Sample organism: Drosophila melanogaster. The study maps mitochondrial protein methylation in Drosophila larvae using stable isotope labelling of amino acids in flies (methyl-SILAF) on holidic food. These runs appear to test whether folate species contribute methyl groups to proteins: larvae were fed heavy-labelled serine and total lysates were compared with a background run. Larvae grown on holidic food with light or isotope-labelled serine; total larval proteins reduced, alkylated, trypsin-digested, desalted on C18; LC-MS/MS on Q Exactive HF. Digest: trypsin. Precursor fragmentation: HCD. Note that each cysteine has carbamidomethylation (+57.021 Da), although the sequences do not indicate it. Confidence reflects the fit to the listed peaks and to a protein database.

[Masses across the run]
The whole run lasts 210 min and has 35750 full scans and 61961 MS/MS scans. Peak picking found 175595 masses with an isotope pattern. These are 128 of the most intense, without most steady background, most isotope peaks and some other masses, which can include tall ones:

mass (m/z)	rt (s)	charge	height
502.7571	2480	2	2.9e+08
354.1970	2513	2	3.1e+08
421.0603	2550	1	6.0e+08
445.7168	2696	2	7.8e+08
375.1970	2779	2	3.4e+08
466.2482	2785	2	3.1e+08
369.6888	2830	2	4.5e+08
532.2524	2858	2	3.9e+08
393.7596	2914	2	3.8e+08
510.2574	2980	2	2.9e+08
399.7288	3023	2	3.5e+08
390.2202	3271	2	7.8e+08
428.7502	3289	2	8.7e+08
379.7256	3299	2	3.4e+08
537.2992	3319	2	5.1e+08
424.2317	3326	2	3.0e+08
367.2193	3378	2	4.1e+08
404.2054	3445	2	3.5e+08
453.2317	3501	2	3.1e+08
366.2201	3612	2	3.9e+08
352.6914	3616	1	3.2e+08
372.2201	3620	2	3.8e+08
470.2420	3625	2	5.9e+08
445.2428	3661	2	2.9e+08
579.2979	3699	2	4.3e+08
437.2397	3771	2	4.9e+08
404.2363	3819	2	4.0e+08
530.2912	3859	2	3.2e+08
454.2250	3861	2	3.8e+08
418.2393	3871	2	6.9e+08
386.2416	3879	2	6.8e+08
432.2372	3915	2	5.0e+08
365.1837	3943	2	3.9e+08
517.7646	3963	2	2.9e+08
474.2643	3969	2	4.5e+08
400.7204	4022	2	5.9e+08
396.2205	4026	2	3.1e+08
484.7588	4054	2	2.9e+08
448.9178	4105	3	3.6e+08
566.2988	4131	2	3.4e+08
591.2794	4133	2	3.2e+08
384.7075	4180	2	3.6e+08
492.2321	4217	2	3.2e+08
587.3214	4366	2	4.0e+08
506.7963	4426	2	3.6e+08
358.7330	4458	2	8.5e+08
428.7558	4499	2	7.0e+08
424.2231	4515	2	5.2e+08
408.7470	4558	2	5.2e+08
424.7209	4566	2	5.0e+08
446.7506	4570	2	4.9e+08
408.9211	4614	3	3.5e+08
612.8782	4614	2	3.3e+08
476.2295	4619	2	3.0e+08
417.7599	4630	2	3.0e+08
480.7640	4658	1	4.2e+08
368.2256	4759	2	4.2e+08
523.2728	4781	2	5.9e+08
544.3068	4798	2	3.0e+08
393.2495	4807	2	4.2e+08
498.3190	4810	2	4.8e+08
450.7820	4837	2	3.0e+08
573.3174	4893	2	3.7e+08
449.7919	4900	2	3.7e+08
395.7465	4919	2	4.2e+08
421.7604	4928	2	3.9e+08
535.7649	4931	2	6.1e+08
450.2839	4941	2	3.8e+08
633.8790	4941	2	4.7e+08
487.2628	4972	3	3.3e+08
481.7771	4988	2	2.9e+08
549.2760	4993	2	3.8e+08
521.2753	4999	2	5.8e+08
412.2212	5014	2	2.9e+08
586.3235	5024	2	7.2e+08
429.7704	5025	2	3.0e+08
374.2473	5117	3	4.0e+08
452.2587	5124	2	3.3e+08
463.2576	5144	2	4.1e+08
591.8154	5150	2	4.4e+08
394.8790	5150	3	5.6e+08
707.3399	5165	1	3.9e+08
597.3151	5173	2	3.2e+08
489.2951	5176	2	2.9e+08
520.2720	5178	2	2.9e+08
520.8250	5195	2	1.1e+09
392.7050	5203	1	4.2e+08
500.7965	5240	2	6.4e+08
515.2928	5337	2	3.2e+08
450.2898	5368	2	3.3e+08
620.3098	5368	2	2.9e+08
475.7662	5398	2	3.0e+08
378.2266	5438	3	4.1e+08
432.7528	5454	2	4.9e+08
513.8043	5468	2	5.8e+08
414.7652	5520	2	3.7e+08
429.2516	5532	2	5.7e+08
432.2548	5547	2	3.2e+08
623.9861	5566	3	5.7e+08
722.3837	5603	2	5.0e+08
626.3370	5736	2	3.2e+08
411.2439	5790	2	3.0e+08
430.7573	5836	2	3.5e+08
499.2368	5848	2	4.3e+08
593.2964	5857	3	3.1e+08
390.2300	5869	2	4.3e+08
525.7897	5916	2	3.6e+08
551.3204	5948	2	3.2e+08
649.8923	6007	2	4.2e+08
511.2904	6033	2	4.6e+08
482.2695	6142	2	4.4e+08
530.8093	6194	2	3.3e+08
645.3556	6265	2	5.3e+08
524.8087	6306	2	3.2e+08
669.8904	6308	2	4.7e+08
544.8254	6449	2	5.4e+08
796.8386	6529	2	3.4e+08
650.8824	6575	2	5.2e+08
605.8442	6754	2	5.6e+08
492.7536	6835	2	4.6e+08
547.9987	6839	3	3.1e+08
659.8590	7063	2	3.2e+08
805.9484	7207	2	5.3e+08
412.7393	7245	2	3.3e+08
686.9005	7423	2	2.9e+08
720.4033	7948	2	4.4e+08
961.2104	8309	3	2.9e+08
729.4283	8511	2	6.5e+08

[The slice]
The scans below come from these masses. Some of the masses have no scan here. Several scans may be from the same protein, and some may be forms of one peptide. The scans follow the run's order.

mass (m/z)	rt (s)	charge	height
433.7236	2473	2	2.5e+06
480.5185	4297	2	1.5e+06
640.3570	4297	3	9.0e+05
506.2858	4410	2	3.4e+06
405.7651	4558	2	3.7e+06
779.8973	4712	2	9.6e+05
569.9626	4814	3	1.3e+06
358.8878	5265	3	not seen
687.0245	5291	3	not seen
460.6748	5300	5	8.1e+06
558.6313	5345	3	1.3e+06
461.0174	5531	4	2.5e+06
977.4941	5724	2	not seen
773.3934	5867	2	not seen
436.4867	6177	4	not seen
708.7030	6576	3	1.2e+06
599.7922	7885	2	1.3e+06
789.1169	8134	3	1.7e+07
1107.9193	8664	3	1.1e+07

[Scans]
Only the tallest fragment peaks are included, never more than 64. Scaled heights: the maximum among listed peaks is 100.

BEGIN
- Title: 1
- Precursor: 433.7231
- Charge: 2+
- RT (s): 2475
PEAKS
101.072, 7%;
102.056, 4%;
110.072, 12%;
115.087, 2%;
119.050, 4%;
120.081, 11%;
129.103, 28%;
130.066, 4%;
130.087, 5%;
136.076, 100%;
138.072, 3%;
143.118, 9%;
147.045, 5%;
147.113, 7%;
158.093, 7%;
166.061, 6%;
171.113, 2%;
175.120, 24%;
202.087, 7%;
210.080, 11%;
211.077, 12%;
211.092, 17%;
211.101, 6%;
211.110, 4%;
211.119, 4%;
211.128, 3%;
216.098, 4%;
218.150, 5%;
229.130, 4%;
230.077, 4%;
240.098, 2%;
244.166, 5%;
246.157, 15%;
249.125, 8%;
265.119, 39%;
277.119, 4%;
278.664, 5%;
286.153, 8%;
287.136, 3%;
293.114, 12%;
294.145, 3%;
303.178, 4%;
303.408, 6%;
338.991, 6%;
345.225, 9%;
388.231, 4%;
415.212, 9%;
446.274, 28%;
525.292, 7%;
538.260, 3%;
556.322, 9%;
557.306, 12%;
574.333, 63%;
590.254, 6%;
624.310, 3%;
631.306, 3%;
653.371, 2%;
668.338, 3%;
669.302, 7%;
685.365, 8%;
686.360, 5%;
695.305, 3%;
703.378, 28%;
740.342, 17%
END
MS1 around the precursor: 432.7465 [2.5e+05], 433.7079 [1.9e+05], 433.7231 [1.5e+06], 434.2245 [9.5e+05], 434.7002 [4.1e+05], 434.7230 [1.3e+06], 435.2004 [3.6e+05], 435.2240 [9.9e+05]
Annotation: 175.120 = y1 +R; 246.157 = y2 +A; 345.225 = y3 +V; 446.274 = y4 +T; 574.333 = y5 +Q; 703.378 = y6 +E; 293.114 = b2 +YE; 158.093 = y1-NH3; 229.130 = y2-NH3; 556.322 = y5-H2O; 557.306 = y5-NH3; 278.664 = y5-H2O++; 685.365 = y6-H2O; 265.119 = a2; 143.118 = int VA-CO; 171.113 = int VA; 101.072 = imm Q; 102.056 = imm E; 136.076 = imm Y
Best hit: YEQTVAR
Est. probability: 99%
Source protein: Acyl-coenzyme A oxidase (Dmel\CG4586, Q9W3U0)

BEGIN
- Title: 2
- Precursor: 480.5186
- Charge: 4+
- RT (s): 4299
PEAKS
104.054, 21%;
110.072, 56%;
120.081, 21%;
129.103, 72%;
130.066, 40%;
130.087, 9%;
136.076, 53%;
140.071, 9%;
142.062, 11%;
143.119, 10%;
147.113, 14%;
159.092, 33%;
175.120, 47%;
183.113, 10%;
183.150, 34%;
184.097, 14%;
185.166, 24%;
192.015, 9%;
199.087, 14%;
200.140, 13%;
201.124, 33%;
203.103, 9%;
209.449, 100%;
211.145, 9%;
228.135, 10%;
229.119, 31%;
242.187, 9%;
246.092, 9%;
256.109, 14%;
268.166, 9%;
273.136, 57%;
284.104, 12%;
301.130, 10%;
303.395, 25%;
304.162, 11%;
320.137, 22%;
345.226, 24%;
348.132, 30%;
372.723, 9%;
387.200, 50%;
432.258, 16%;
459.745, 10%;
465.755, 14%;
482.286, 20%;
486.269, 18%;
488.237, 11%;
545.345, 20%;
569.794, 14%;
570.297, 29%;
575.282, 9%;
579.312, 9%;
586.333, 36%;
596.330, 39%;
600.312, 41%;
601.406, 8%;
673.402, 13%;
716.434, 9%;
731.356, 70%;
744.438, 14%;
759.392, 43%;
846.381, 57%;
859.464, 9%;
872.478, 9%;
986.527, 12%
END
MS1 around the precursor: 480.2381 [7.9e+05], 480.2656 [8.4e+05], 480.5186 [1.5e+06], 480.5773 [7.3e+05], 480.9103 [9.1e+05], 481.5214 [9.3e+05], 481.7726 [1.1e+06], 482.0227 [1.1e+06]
Annotation: 175.120 = y1 +R; 345.226 = y3 +GL; 482.286 = y4 +H; 596.330 = y5 +N; 759.392 = y6 +Y; 872.478 = y7 +I; 986.527 = y8 +N; 268.166 = int PIG; 110.072 = imm H; 136.076 = imm Y
Best hit: KPIGQHTGINIYNHGLR selected as M+1
Est. probability: 90%
Source protein: Cysteine--tRNA ligase (CysRS-m, Q7K3P0)

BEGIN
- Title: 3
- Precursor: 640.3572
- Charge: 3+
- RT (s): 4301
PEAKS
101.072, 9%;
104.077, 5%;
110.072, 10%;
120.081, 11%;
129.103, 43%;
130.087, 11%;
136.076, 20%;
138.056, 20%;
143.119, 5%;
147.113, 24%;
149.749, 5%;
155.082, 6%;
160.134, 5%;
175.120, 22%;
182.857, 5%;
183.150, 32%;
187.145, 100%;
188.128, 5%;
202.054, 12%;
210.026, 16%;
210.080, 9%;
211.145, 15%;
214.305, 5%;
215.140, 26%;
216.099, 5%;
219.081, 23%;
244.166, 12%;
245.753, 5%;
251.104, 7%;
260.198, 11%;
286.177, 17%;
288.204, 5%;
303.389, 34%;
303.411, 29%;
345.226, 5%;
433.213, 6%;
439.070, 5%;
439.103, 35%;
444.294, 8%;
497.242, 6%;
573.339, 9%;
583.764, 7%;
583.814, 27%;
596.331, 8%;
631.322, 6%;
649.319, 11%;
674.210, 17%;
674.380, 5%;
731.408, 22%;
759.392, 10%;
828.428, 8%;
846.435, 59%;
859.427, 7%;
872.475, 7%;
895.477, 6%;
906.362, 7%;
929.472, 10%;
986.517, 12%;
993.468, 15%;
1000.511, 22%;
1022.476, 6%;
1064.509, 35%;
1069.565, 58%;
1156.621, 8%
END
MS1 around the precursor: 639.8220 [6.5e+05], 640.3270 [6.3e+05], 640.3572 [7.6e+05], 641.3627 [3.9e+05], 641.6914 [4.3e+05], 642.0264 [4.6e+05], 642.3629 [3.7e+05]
Annotation: 175.120 = y1 +R; 288.204 = y2 +L; 345.226 = y3 +G; 596.331 = y5 +NH; 759.392 = y6 +Y; 872.475 = y7 +I; 986.517 = y8 +N; 1156.621 = y10 +GI; 895.477 = y16++; 101.072 = imm Q; 110.072 = imm H; 136.076 = imm Y
Best hit: KPIGQHTGINIYNHGLR selected as M+1
Est. probability: 90%
Source protein: Cysteine--tRNA ligase (CysRS-m, Q7K3P0)

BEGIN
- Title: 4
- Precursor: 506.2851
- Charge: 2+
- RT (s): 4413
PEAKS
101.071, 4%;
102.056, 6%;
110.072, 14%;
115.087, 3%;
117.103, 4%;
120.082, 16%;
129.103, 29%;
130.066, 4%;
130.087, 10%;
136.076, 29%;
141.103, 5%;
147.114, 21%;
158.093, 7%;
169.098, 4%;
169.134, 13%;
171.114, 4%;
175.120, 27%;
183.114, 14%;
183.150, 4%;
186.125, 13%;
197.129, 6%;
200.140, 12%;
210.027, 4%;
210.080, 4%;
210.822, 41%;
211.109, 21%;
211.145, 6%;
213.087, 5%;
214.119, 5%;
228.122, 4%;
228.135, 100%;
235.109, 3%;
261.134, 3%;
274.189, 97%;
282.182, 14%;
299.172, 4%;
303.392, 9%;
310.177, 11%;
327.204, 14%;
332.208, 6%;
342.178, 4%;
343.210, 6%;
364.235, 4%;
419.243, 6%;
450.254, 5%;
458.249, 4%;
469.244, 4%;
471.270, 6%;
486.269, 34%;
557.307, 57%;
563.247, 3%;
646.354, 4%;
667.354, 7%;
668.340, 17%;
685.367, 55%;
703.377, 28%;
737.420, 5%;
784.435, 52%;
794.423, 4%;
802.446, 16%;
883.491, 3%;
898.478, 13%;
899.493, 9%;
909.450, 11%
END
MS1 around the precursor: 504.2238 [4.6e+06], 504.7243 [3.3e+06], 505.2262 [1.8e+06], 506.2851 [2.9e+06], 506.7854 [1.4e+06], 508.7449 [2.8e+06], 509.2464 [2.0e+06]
Annotation: 175.120 = y1 +R; 274.189 = y2 +V; 486.269 = y4 +PD; 557.307 = y5 +A; 685.367 = y6 +Q; 784.435 = y7 +V; 898.478 = y8 +N; 228.135 = b2 +LN; 327.204 = b3 +V; 158.093 = y1-NH3; 469.244 = y4-NH3; 667.354 = y6-H2O; 668.340 = y6-NH3; 211.109 = b2-NH3; 310.177 = b3-NH3; 200.140 = a2; 141.103 = int AP-CO; 169.098 = int AP; 186.125 = int NV-CO; 213.087 = int PD; 214.119 = int NV; 299.172 = int VQA; 342.178 = int NVQ; 101.071 = imm Q
Best hit: LNVQAPDVR
Est. probability: 99%
Source protein: Cysteine--tRNA ligase (CysRS-m, Q7K3P0)
Looks chimeric with: IPVGAETLGR, 2+, precursor 506.80. Ions: 211.145 = b2; 646.354 = y6; 703.377 = y7; 802.446 = y8; 899.493 = y9

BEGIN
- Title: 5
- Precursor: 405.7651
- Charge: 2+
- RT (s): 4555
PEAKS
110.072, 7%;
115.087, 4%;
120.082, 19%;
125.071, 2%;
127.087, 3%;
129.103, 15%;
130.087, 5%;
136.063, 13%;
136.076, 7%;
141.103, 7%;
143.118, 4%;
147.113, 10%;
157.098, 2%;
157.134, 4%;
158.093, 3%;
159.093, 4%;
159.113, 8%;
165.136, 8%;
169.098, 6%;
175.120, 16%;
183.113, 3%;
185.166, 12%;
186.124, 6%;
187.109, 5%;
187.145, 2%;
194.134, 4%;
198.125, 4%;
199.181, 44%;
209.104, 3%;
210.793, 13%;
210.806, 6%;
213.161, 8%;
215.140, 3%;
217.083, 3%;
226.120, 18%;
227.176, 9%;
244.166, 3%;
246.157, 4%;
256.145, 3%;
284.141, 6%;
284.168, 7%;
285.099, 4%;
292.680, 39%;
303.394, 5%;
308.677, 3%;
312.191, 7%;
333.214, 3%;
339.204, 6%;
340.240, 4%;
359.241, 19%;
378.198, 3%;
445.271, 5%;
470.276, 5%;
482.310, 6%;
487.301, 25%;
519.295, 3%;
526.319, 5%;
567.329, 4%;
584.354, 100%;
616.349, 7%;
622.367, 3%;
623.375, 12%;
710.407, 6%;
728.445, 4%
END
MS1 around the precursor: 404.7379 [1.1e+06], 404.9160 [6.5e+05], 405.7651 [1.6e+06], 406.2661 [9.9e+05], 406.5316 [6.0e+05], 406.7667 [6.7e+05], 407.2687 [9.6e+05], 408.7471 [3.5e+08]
Annotation: 175.120 = y1 +R; 246.157 = y2 +A; 359.241 = y3 +I; 487.301 = y4 +Q; 584.354 = y5 +P; 292.680 = y5++; 227.176 = b2 +IL; 158.093 = y1-NH3; 470.276 = y4-NH3; 567.329 = y5-NH3; 284.168 = y5-NH3++; 199.181 = a2; 198.125 = int PQ-CO; 226.120 = int PQ; 339.204 = int LPQ
Best hit: ILPQIAR
Est. probability: 90%
Source protein: Acyl-coenzyme A oxidase (Dmel\CG4586, Q9W3U0)

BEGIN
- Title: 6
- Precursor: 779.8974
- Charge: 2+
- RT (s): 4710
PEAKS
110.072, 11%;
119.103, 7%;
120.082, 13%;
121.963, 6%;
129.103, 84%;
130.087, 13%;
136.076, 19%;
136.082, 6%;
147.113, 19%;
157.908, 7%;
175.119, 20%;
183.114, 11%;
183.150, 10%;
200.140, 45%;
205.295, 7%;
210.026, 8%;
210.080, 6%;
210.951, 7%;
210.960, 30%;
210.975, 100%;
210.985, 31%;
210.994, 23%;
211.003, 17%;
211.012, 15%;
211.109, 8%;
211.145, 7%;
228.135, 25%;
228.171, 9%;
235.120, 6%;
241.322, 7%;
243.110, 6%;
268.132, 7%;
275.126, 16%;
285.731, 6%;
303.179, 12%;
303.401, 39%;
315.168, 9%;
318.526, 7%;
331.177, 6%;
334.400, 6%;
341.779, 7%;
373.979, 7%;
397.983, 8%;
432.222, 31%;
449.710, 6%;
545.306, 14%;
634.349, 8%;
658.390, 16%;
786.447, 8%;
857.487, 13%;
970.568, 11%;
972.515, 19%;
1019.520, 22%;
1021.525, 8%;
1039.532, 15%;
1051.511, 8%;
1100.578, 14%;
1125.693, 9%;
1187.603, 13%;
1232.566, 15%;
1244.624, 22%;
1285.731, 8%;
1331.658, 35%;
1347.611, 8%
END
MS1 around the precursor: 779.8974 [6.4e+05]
Annotation: 175.119 = y1 +R; 303.179 = y2 +Q; 432.222 = y3 +E; 545.306 = y4 +I; 658.390 = y5 +L; 786.447 = y6 +Q; 857.487 = y7 +A; 972.515 = y8 +D; 1100.578 = y9 +Q; 1187.603 = y10 +S; 1244.624 = y11 +G; 1331.658 = y12 +S; 228.135 = b2 +NL; 315.168 = b3 +S; 211.109 = b2-NH3; 200.140 = a2
Best hit: NLSGSQDAQLIEQR
Est. probability: 99%
Source protein: Uncharacterized protein, isoform C (Dmel\CG14434, X2JAQ5)

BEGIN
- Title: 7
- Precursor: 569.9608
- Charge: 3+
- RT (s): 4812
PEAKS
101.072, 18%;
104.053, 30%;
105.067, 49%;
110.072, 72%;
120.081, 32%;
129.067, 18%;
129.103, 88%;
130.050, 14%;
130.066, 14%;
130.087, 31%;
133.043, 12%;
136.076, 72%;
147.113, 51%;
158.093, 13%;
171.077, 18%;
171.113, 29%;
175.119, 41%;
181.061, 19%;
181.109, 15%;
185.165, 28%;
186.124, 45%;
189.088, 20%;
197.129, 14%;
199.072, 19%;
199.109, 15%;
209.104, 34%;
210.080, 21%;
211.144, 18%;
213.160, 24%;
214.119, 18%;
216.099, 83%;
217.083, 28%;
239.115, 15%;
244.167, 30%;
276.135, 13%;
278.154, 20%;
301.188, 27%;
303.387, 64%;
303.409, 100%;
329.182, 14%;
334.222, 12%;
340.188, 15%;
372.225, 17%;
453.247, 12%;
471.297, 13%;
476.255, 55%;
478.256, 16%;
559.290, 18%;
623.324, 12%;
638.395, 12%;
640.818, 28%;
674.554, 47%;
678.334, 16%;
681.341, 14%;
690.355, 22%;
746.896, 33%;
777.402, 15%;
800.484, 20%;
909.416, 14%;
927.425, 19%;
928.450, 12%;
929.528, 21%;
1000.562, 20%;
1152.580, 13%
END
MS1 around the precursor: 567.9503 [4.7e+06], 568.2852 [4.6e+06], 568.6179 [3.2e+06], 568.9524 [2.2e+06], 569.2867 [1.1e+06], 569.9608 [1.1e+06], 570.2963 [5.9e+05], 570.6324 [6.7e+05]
Annotation: 147.113 = y1 +K; 244.167 = y2 +P; 301.188 = y3 +G; 372.225 = y4 +A; 471.297 = y5 +V; 559.290 = y10++; 640.818 = y11++ +Y; 690.355 = y12++ +V; 746.896 = y13++ +L; 216.099 = b2 +SQ; 329.182 = b3 +L; 129.103 = y1-H2O; 130.087 = y1-NH3; 199.072 = b2-NH3; 101.072 = imm Q; 136.076 = imm Y
Best hit: SQLVYYDRPDVAGPK
Est. probability: 90%
Source protein: Uncharacterized protein, isoform C (Dmel\CG14434, X2JAQ5)

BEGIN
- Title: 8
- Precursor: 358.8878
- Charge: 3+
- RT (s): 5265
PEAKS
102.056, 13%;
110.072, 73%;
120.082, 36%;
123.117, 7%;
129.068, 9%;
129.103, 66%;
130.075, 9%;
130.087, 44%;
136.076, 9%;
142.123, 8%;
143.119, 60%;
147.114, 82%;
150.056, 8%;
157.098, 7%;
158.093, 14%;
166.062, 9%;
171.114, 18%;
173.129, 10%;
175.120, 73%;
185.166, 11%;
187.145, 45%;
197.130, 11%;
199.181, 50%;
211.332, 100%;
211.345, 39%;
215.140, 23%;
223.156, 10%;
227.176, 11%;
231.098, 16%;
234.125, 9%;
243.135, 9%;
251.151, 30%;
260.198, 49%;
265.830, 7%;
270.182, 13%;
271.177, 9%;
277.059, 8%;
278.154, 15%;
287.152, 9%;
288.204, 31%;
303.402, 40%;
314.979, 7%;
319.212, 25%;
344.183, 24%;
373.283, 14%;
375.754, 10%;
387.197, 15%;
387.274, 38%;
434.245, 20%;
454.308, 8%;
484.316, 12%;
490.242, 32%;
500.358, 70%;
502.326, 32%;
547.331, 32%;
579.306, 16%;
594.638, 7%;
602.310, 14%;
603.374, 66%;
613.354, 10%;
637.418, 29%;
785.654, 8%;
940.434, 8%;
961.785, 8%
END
Annotation: 147.114 = y1 +K; 260.198 = y2 +L; 373.283 = y3 +L; 187.145 = y3++; 502.326 = y4 +E; 603.374 = y5 +T; 129.103 = y1-H2O; 130.087 = y1-NH3; 484.316 = y4-H2O; 344.183 = int ETI; 102.056 = imm E
Best hit: KETITELLK
Est. probability: 85%
Next best: something else, probability 15%
Source protein: Black match, isoform H (bma, A0A6M3Q8Y2)

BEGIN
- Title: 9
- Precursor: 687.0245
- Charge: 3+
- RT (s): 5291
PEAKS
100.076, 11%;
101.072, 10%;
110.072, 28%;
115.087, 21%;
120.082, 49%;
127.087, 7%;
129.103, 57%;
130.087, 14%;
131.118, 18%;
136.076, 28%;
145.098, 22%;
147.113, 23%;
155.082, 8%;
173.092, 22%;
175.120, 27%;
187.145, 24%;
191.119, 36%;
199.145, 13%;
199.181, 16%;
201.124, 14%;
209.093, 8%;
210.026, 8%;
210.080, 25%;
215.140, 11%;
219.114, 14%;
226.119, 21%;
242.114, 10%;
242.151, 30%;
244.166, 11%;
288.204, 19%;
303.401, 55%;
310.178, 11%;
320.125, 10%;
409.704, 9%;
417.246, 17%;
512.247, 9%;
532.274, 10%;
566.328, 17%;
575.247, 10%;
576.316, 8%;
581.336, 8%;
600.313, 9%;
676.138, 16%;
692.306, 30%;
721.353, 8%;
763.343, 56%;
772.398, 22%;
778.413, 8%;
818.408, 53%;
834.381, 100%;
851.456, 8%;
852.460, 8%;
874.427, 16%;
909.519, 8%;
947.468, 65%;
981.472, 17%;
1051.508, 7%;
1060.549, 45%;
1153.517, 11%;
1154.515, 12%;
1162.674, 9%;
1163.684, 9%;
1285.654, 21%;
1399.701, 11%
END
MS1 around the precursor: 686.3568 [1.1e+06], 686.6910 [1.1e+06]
Annotation: 175.120 = y1 +R; 288.204 = y2 +L; 417.246 = y3 +E; 532.274 = y4 +D; 692.306 = y5 +C; 763.343 = y6 +A; 834.381 = y7 +A; 947.468 = y8 +L; 1060.549 = y9 +L; 1285.654 = y11 +PQ; 1399.701 = y12 +N; 173.092 = b2 +AT; 772.398 = b8; 155.082 = b2-H2O; 242.114 = b3-H2O; 512.247 = b6-H2O; 145.098 = a2; 101.072 = imm Q
Best hit: ATSGNVKNPQLLAACDELR selected as M+2
Est. probability: 99%
Source protein: Cysteine--tRNA ligase (CysRS-m, Q7K3P0)

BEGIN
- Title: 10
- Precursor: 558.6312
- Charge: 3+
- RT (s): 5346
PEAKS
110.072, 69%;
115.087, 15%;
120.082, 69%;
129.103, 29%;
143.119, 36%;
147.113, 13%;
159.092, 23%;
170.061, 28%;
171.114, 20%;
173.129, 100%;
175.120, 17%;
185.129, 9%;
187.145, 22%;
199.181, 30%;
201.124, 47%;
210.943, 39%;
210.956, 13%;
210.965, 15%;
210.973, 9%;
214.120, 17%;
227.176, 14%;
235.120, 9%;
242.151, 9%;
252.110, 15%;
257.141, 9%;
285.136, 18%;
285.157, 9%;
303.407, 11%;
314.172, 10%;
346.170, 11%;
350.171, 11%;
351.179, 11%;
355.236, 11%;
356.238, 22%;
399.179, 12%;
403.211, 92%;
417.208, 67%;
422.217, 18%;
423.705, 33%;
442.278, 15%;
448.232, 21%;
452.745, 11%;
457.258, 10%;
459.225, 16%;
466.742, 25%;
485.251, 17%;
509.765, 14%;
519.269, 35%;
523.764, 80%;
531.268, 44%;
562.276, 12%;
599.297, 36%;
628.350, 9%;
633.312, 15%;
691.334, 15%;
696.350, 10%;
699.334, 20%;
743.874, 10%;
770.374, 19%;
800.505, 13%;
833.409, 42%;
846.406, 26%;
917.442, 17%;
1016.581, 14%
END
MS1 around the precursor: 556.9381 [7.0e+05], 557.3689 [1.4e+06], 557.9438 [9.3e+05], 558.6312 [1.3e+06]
Annotation: 147.113 = y1 +K; 800.505 = y7; 1016.581 = y9 +SE; 171.114 = b2 +AV; 242.151 = b3 +A; 129.103 = y1-H2O; 743.874 = y14-NH3++; 143.119 = a2
Best hit: AVATDEASEGVDLLRK
Est. probability: 90%
Source protein: Acyl-coenzyme A oxidase (Dmel\CG4586, Q9W3U0)

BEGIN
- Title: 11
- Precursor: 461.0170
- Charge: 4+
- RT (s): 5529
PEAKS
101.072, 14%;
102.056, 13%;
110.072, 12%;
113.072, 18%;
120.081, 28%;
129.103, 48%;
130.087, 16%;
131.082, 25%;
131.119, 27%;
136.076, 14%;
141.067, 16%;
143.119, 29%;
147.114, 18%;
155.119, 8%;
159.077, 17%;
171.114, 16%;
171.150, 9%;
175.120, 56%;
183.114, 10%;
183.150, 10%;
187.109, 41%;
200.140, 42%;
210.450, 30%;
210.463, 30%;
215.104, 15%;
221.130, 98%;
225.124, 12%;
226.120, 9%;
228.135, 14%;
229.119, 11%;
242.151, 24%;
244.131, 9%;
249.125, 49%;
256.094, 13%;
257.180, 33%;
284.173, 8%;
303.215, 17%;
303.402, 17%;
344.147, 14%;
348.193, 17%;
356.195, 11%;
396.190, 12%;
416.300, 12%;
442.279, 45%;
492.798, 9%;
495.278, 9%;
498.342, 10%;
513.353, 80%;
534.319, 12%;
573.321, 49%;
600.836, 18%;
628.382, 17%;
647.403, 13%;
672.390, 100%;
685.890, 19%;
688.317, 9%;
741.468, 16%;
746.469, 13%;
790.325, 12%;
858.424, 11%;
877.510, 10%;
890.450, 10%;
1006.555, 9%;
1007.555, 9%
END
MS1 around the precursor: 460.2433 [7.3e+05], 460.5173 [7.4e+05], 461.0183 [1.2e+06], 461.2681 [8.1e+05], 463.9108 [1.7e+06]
Annotation: 175.120 = y1 +R; 303.215 = y2 +K; 416.300 = y3 +I; 513.353 = y4 +P; 257.180 = y4++; 628.382 = y5 +D; 741.468 = y6 +L; 492.798 = y8++ +DK; 600.836 = y10++ +SE; 685.890 = y12++ +GL; 242.151 = b2 +LQ; 356.195 = b3 +N; 200.140 = y3-NH3++; 225.124 = b2-NH3; 101.072 = imm Q; 102.056 = imm E
Best hit: LQNLGLSEDKLDPIKR selected as M+2
Est. probability: 99%
Source protein: Cysteine--tRNA ligase (CysRS-m, Q7K3P0)

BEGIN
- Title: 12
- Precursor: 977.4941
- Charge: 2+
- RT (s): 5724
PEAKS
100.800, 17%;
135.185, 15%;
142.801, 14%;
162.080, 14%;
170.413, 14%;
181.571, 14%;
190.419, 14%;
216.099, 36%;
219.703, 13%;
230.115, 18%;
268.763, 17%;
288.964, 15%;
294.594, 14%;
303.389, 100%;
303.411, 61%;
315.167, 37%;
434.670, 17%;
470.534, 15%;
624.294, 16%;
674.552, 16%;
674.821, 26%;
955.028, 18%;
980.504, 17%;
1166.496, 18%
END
Annotation: 624.294 = y5; 216.099 = b2 +TN; 315.167 = b3 +V
Best hit: TNVVNCINSVQVYGQEK selected as M+2
Est. probability: 60%
Next best: something else, probability 40%
Source protein: Mitochondrial Rho GTPase (Miro, Q8IMX7), if the peptide is right

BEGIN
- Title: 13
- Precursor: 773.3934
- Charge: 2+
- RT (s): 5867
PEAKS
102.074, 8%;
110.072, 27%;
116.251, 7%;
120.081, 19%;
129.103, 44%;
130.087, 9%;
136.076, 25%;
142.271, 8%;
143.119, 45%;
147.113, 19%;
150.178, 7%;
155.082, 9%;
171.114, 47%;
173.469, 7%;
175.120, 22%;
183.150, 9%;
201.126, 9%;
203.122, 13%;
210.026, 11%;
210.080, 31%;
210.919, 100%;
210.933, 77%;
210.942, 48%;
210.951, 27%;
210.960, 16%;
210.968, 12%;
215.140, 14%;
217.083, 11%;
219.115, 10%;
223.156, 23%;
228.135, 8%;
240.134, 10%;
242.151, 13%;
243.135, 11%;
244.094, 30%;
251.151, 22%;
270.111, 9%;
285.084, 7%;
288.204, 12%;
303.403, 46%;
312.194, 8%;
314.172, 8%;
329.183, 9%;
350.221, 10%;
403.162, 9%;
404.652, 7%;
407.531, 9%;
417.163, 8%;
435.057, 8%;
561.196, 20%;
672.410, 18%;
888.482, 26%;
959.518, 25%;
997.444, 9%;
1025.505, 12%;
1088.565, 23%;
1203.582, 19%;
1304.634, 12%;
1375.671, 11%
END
Compared with scan 10, this peptide measures about 128.10 Da lighter. Recurring here: scan 10's b2 and b3. Shifted by that mass: that scan's y7 to 672.410 (y6 here), y9 to 888.482 (y8 here).
Annotation: 175.120 = y1 +R; 288.204 = y2 +L; 672.410 = y6; 888.482 = y8 +SE; 959.518 = y9 +A; 1088.565 = y10 +E; 1203.582 = y11 +D; 1304.634 = y12 +T; 1375.671 = y13 +A; 171.114 = b2 +AV; 242.151 = b3 +A; 143.119 = a2; 417.163 = int ATDE
Best hit: AVATDEASEGVDLLR
Est. probability: 99%
Source protein: Acyl-coenzyme A oxidase (Dmel\CG4586, Q9W3U0)

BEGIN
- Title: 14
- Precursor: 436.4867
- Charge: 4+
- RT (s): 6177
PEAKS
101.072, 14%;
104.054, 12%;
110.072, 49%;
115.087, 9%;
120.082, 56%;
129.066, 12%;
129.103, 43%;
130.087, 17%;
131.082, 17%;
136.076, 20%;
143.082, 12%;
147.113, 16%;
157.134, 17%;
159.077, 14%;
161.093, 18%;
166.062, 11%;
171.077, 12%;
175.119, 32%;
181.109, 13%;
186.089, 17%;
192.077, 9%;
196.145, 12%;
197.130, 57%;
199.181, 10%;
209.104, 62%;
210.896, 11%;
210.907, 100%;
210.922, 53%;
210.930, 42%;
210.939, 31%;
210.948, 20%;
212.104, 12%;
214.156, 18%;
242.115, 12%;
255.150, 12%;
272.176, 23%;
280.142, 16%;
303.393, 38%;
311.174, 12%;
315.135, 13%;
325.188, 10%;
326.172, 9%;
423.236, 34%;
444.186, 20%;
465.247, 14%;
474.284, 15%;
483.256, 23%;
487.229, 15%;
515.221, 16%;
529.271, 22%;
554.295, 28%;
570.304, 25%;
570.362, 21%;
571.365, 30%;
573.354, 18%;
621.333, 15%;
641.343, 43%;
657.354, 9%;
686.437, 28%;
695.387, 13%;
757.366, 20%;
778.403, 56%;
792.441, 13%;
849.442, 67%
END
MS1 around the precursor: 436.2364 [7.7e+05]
Annotation: 175.119 = y1 +R; 423.236 = y3 +FT; 570.304 = y4 +F; 641.343 = y5 +A; 778.403 = y6 +H; 849.442 = y7 +A; 529.271 = y9++ +AH; 621.333 = y11++ +AI; 325.188 = b3-H2O; 326.172 = b3-NH3; 483.256 = b5-H2O; 554.295 = b6-H2O; 101.072 = a1; 214.156 = a2; 280.142 = int AHA; 110.072 = imm H; 120.082 = imm F
Best hit: QLTSAAIAHAHAFFTR selected as M+1
Est. probability: 99%
Source protein: Acyl-coenzyme A oxidase (Dmel\CG4586, Q9W3U0)

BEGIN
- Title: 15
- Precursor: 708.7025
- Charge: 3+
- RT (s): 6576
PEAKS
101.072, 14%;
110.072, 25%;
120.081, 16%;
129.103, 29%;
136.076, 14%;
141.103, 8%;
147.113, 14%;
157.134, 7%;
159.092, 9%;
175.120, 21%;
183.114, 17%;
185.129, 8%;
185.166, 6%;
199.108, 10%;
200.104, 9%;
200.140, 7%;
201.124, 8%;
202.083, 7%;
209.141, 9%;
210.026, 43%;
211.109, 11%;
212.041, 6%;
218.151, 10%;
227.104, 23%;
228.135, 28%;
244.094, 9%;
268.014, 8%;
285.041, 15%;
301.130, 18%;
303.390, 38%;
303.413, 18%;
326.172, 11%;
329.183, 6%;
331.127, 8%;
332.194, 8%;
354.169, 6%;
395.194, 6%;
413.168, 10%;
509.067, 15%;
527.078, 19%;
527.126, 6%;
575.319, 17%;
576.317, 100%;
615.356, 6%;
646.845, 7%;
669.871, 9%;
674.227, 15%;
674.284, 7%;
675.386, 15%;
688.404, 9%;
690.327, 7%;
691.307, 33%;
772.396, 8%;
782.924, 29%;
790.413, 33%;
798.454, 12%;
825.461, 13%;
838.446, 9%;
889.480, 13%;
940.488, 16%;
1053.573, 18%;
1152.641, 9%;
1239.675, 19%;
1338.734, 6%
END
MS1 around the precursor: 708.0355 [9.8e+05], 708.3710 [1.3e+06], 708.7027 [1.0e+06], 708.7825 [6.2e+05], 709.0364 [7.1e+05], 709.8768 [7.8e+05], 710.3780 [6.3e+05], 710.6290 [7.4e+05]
Annotation: 147.113 = y1 +K; 218.151 = y2 +A; 575.319 = y5 +TQQ; 688.404 = y6 +I; 825.461 = y7 +H; 940.488 = y8 +D; 1053.573 = y9 +L; 1152.641 = y10 +V; 1239.675 = y11 +S; 1338.734 = y12 +V; 669.871 = y12++; 782.924 = y14++ +PE; 228.135 = b2 +IN; 129.103 = y1-H2O; 201.124 = y2-NH3; 329.183 = y3-NH3; 838.446 = y15-NH3++; 211.109 = b2-NH3; 413.168 = b4-NH3; 200.140 = a2; 326.172 = int PEV; 331.127 = int SDQ; 101.072 = imm Q; 110.072 = imm H
Best hit: INSDQPEVSVLDHITQQAK selected as M+2
Est. probability: 99%
Source protein: Acyl-coenzyme A oxidase (Dmel\CG4586, Q9W3U0)

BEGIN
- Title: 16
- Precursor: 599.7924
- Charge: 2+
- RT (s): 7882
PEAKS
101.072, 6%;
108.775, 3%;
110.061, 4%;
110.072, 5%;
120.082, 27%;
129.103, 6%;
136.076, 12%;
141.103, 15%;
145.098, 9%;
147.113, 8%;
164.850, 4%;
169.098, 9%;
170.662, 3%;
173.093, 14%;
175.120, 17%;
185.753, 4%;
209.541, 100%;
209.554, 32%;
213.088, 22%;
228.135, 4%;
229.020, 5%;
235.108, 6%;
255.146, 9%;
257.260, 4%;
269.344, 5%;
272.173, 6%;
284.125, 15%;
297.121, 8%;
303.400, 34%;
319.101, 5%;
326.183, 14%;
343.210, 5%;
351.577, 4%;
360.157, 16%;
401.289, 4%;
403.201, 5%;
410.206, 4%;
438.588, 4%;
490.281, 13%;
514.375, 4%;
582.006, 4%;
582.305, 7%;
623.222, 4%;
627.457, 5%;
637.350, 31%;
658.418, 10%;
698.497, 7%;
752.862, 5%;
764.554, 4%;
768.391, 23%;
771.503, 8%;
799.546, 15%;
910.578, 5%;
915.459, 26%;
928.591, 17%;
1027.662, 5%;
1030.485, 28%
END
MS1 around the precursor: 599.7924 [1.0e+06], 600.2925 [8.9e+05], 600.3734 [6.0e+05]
Annotation: 175.120 = y1 +R; 272.173 = y2 +P; 343.210 = y3 +A; 490.281 = y4 +F; 637.350 = y5 +F; 768.391 = y6 +M; 915.459 = y7 +F; 1030.485 = y8 +D; 169.098 = b2 +AP; 284.125 = b3 +D; 255.146 = y2-NH3; 326.183 = y3-NH3; 141.103 = a2; 360.157 = int PDF; 120.082 = imm F
Best hit: APDFMFFAPR
Est. probability: 99%
Source protein: Moesin/ezrin/radixin homolog 1 (Moe, P46150)
Looks chimeric with: TAVETAILLLR, 2+, precursor 600.37. Ions: 173.093 = b2; 401.289 = y3; 514.375 = y4; 627.457 = y5; 698.497 = y6; 799.546 = y7; 928.591 = y8; 1027.662 = y9

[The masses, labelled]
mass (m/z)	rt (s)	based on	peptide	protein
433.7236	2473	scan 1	YEQTVAR	Acyl-coenzyme A oxidase (Q9W3U0)
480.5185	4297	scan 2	KPIGQHTGINIYNHGLR selected as M+1	CysRS-m
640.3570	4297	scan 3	KPIGQHTGINIYNHGLR selected as M+1	CysRS-m
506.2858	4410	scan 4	LNVQAPDVR	CysRS-m
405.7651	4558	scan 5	ILPQIAR	Acyl-coenzyme A oxidase (Q9W3U0)
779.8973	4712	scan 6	NLSGSQDAQLIEQR	Uncharacterized protein, isoform C (X2JAQ5)
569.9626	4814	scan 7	SQLVYYDRPDVAGPK	Uncharacterized protein, isoform C (X2JAQ5)
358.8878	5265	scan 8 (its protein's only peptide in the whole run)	KETITELLK	bma (rests on one peptide)
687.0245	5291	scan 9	ATSGNVKNPQLLAACDELR selected as M+2	CysRS-m
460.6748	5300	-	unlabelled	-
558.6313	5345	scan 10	AVATDEASEGVDLLRK	Acyl-coenzyme A oxidase (Q9W3U0)
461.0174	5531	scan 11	LQNLGLSEDKLDPIKR selected as M+2	CysRS-m
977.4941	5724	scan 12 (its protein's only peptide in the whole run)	TNVVNCINSVQVYGQEK selected as M+2 (uncertain)	Miro, if the peptide is right (rests on one peptide)
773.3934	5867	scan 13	AVATDEASEGVDLLR	Acyl-coenzyme A oxidase (Q9W3U0)
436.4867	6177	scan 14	QLTSAAIAHAHAFFTR selected as M+1	Acyl-coenzyme A oxidase (Q9W3U0)
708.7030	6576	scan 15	INSDQPEVSVLDHITQQAK selected as M+2	Acyl-coenzyme A oxidase (Q9W3U0)
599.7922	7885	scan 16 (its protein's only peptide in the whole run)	APDFMFFAPR	Moe (rests on one peptide)
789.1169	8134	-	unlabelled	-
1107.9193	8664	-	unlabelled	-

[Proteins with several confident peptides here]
- Scans 1, 5, 10, 13, 14 and 15: 6 peptides of Acyl-coenzyme A oxidase (Dmel\CG4586, Q9W3U0). These scans cover residues 63-69, 330-355, 400-415 and 531-546 of its 677 residues.
- Scans 2, 3, 4, 9 and 11: 4 peptides of Cysteine--tRNA ligase (CysRS-m, Q7K3P0). These scans cover residues 40-56, 150-158, 202-217 and 503-521 of its 558 residues.
- Scans 6 and 7: 2 peptides of Uncharacterized protein, isoform C (Dmel\CG14434, X2JAQ5). These scans cover residues 62-75 and 98-112 of its 214 residues.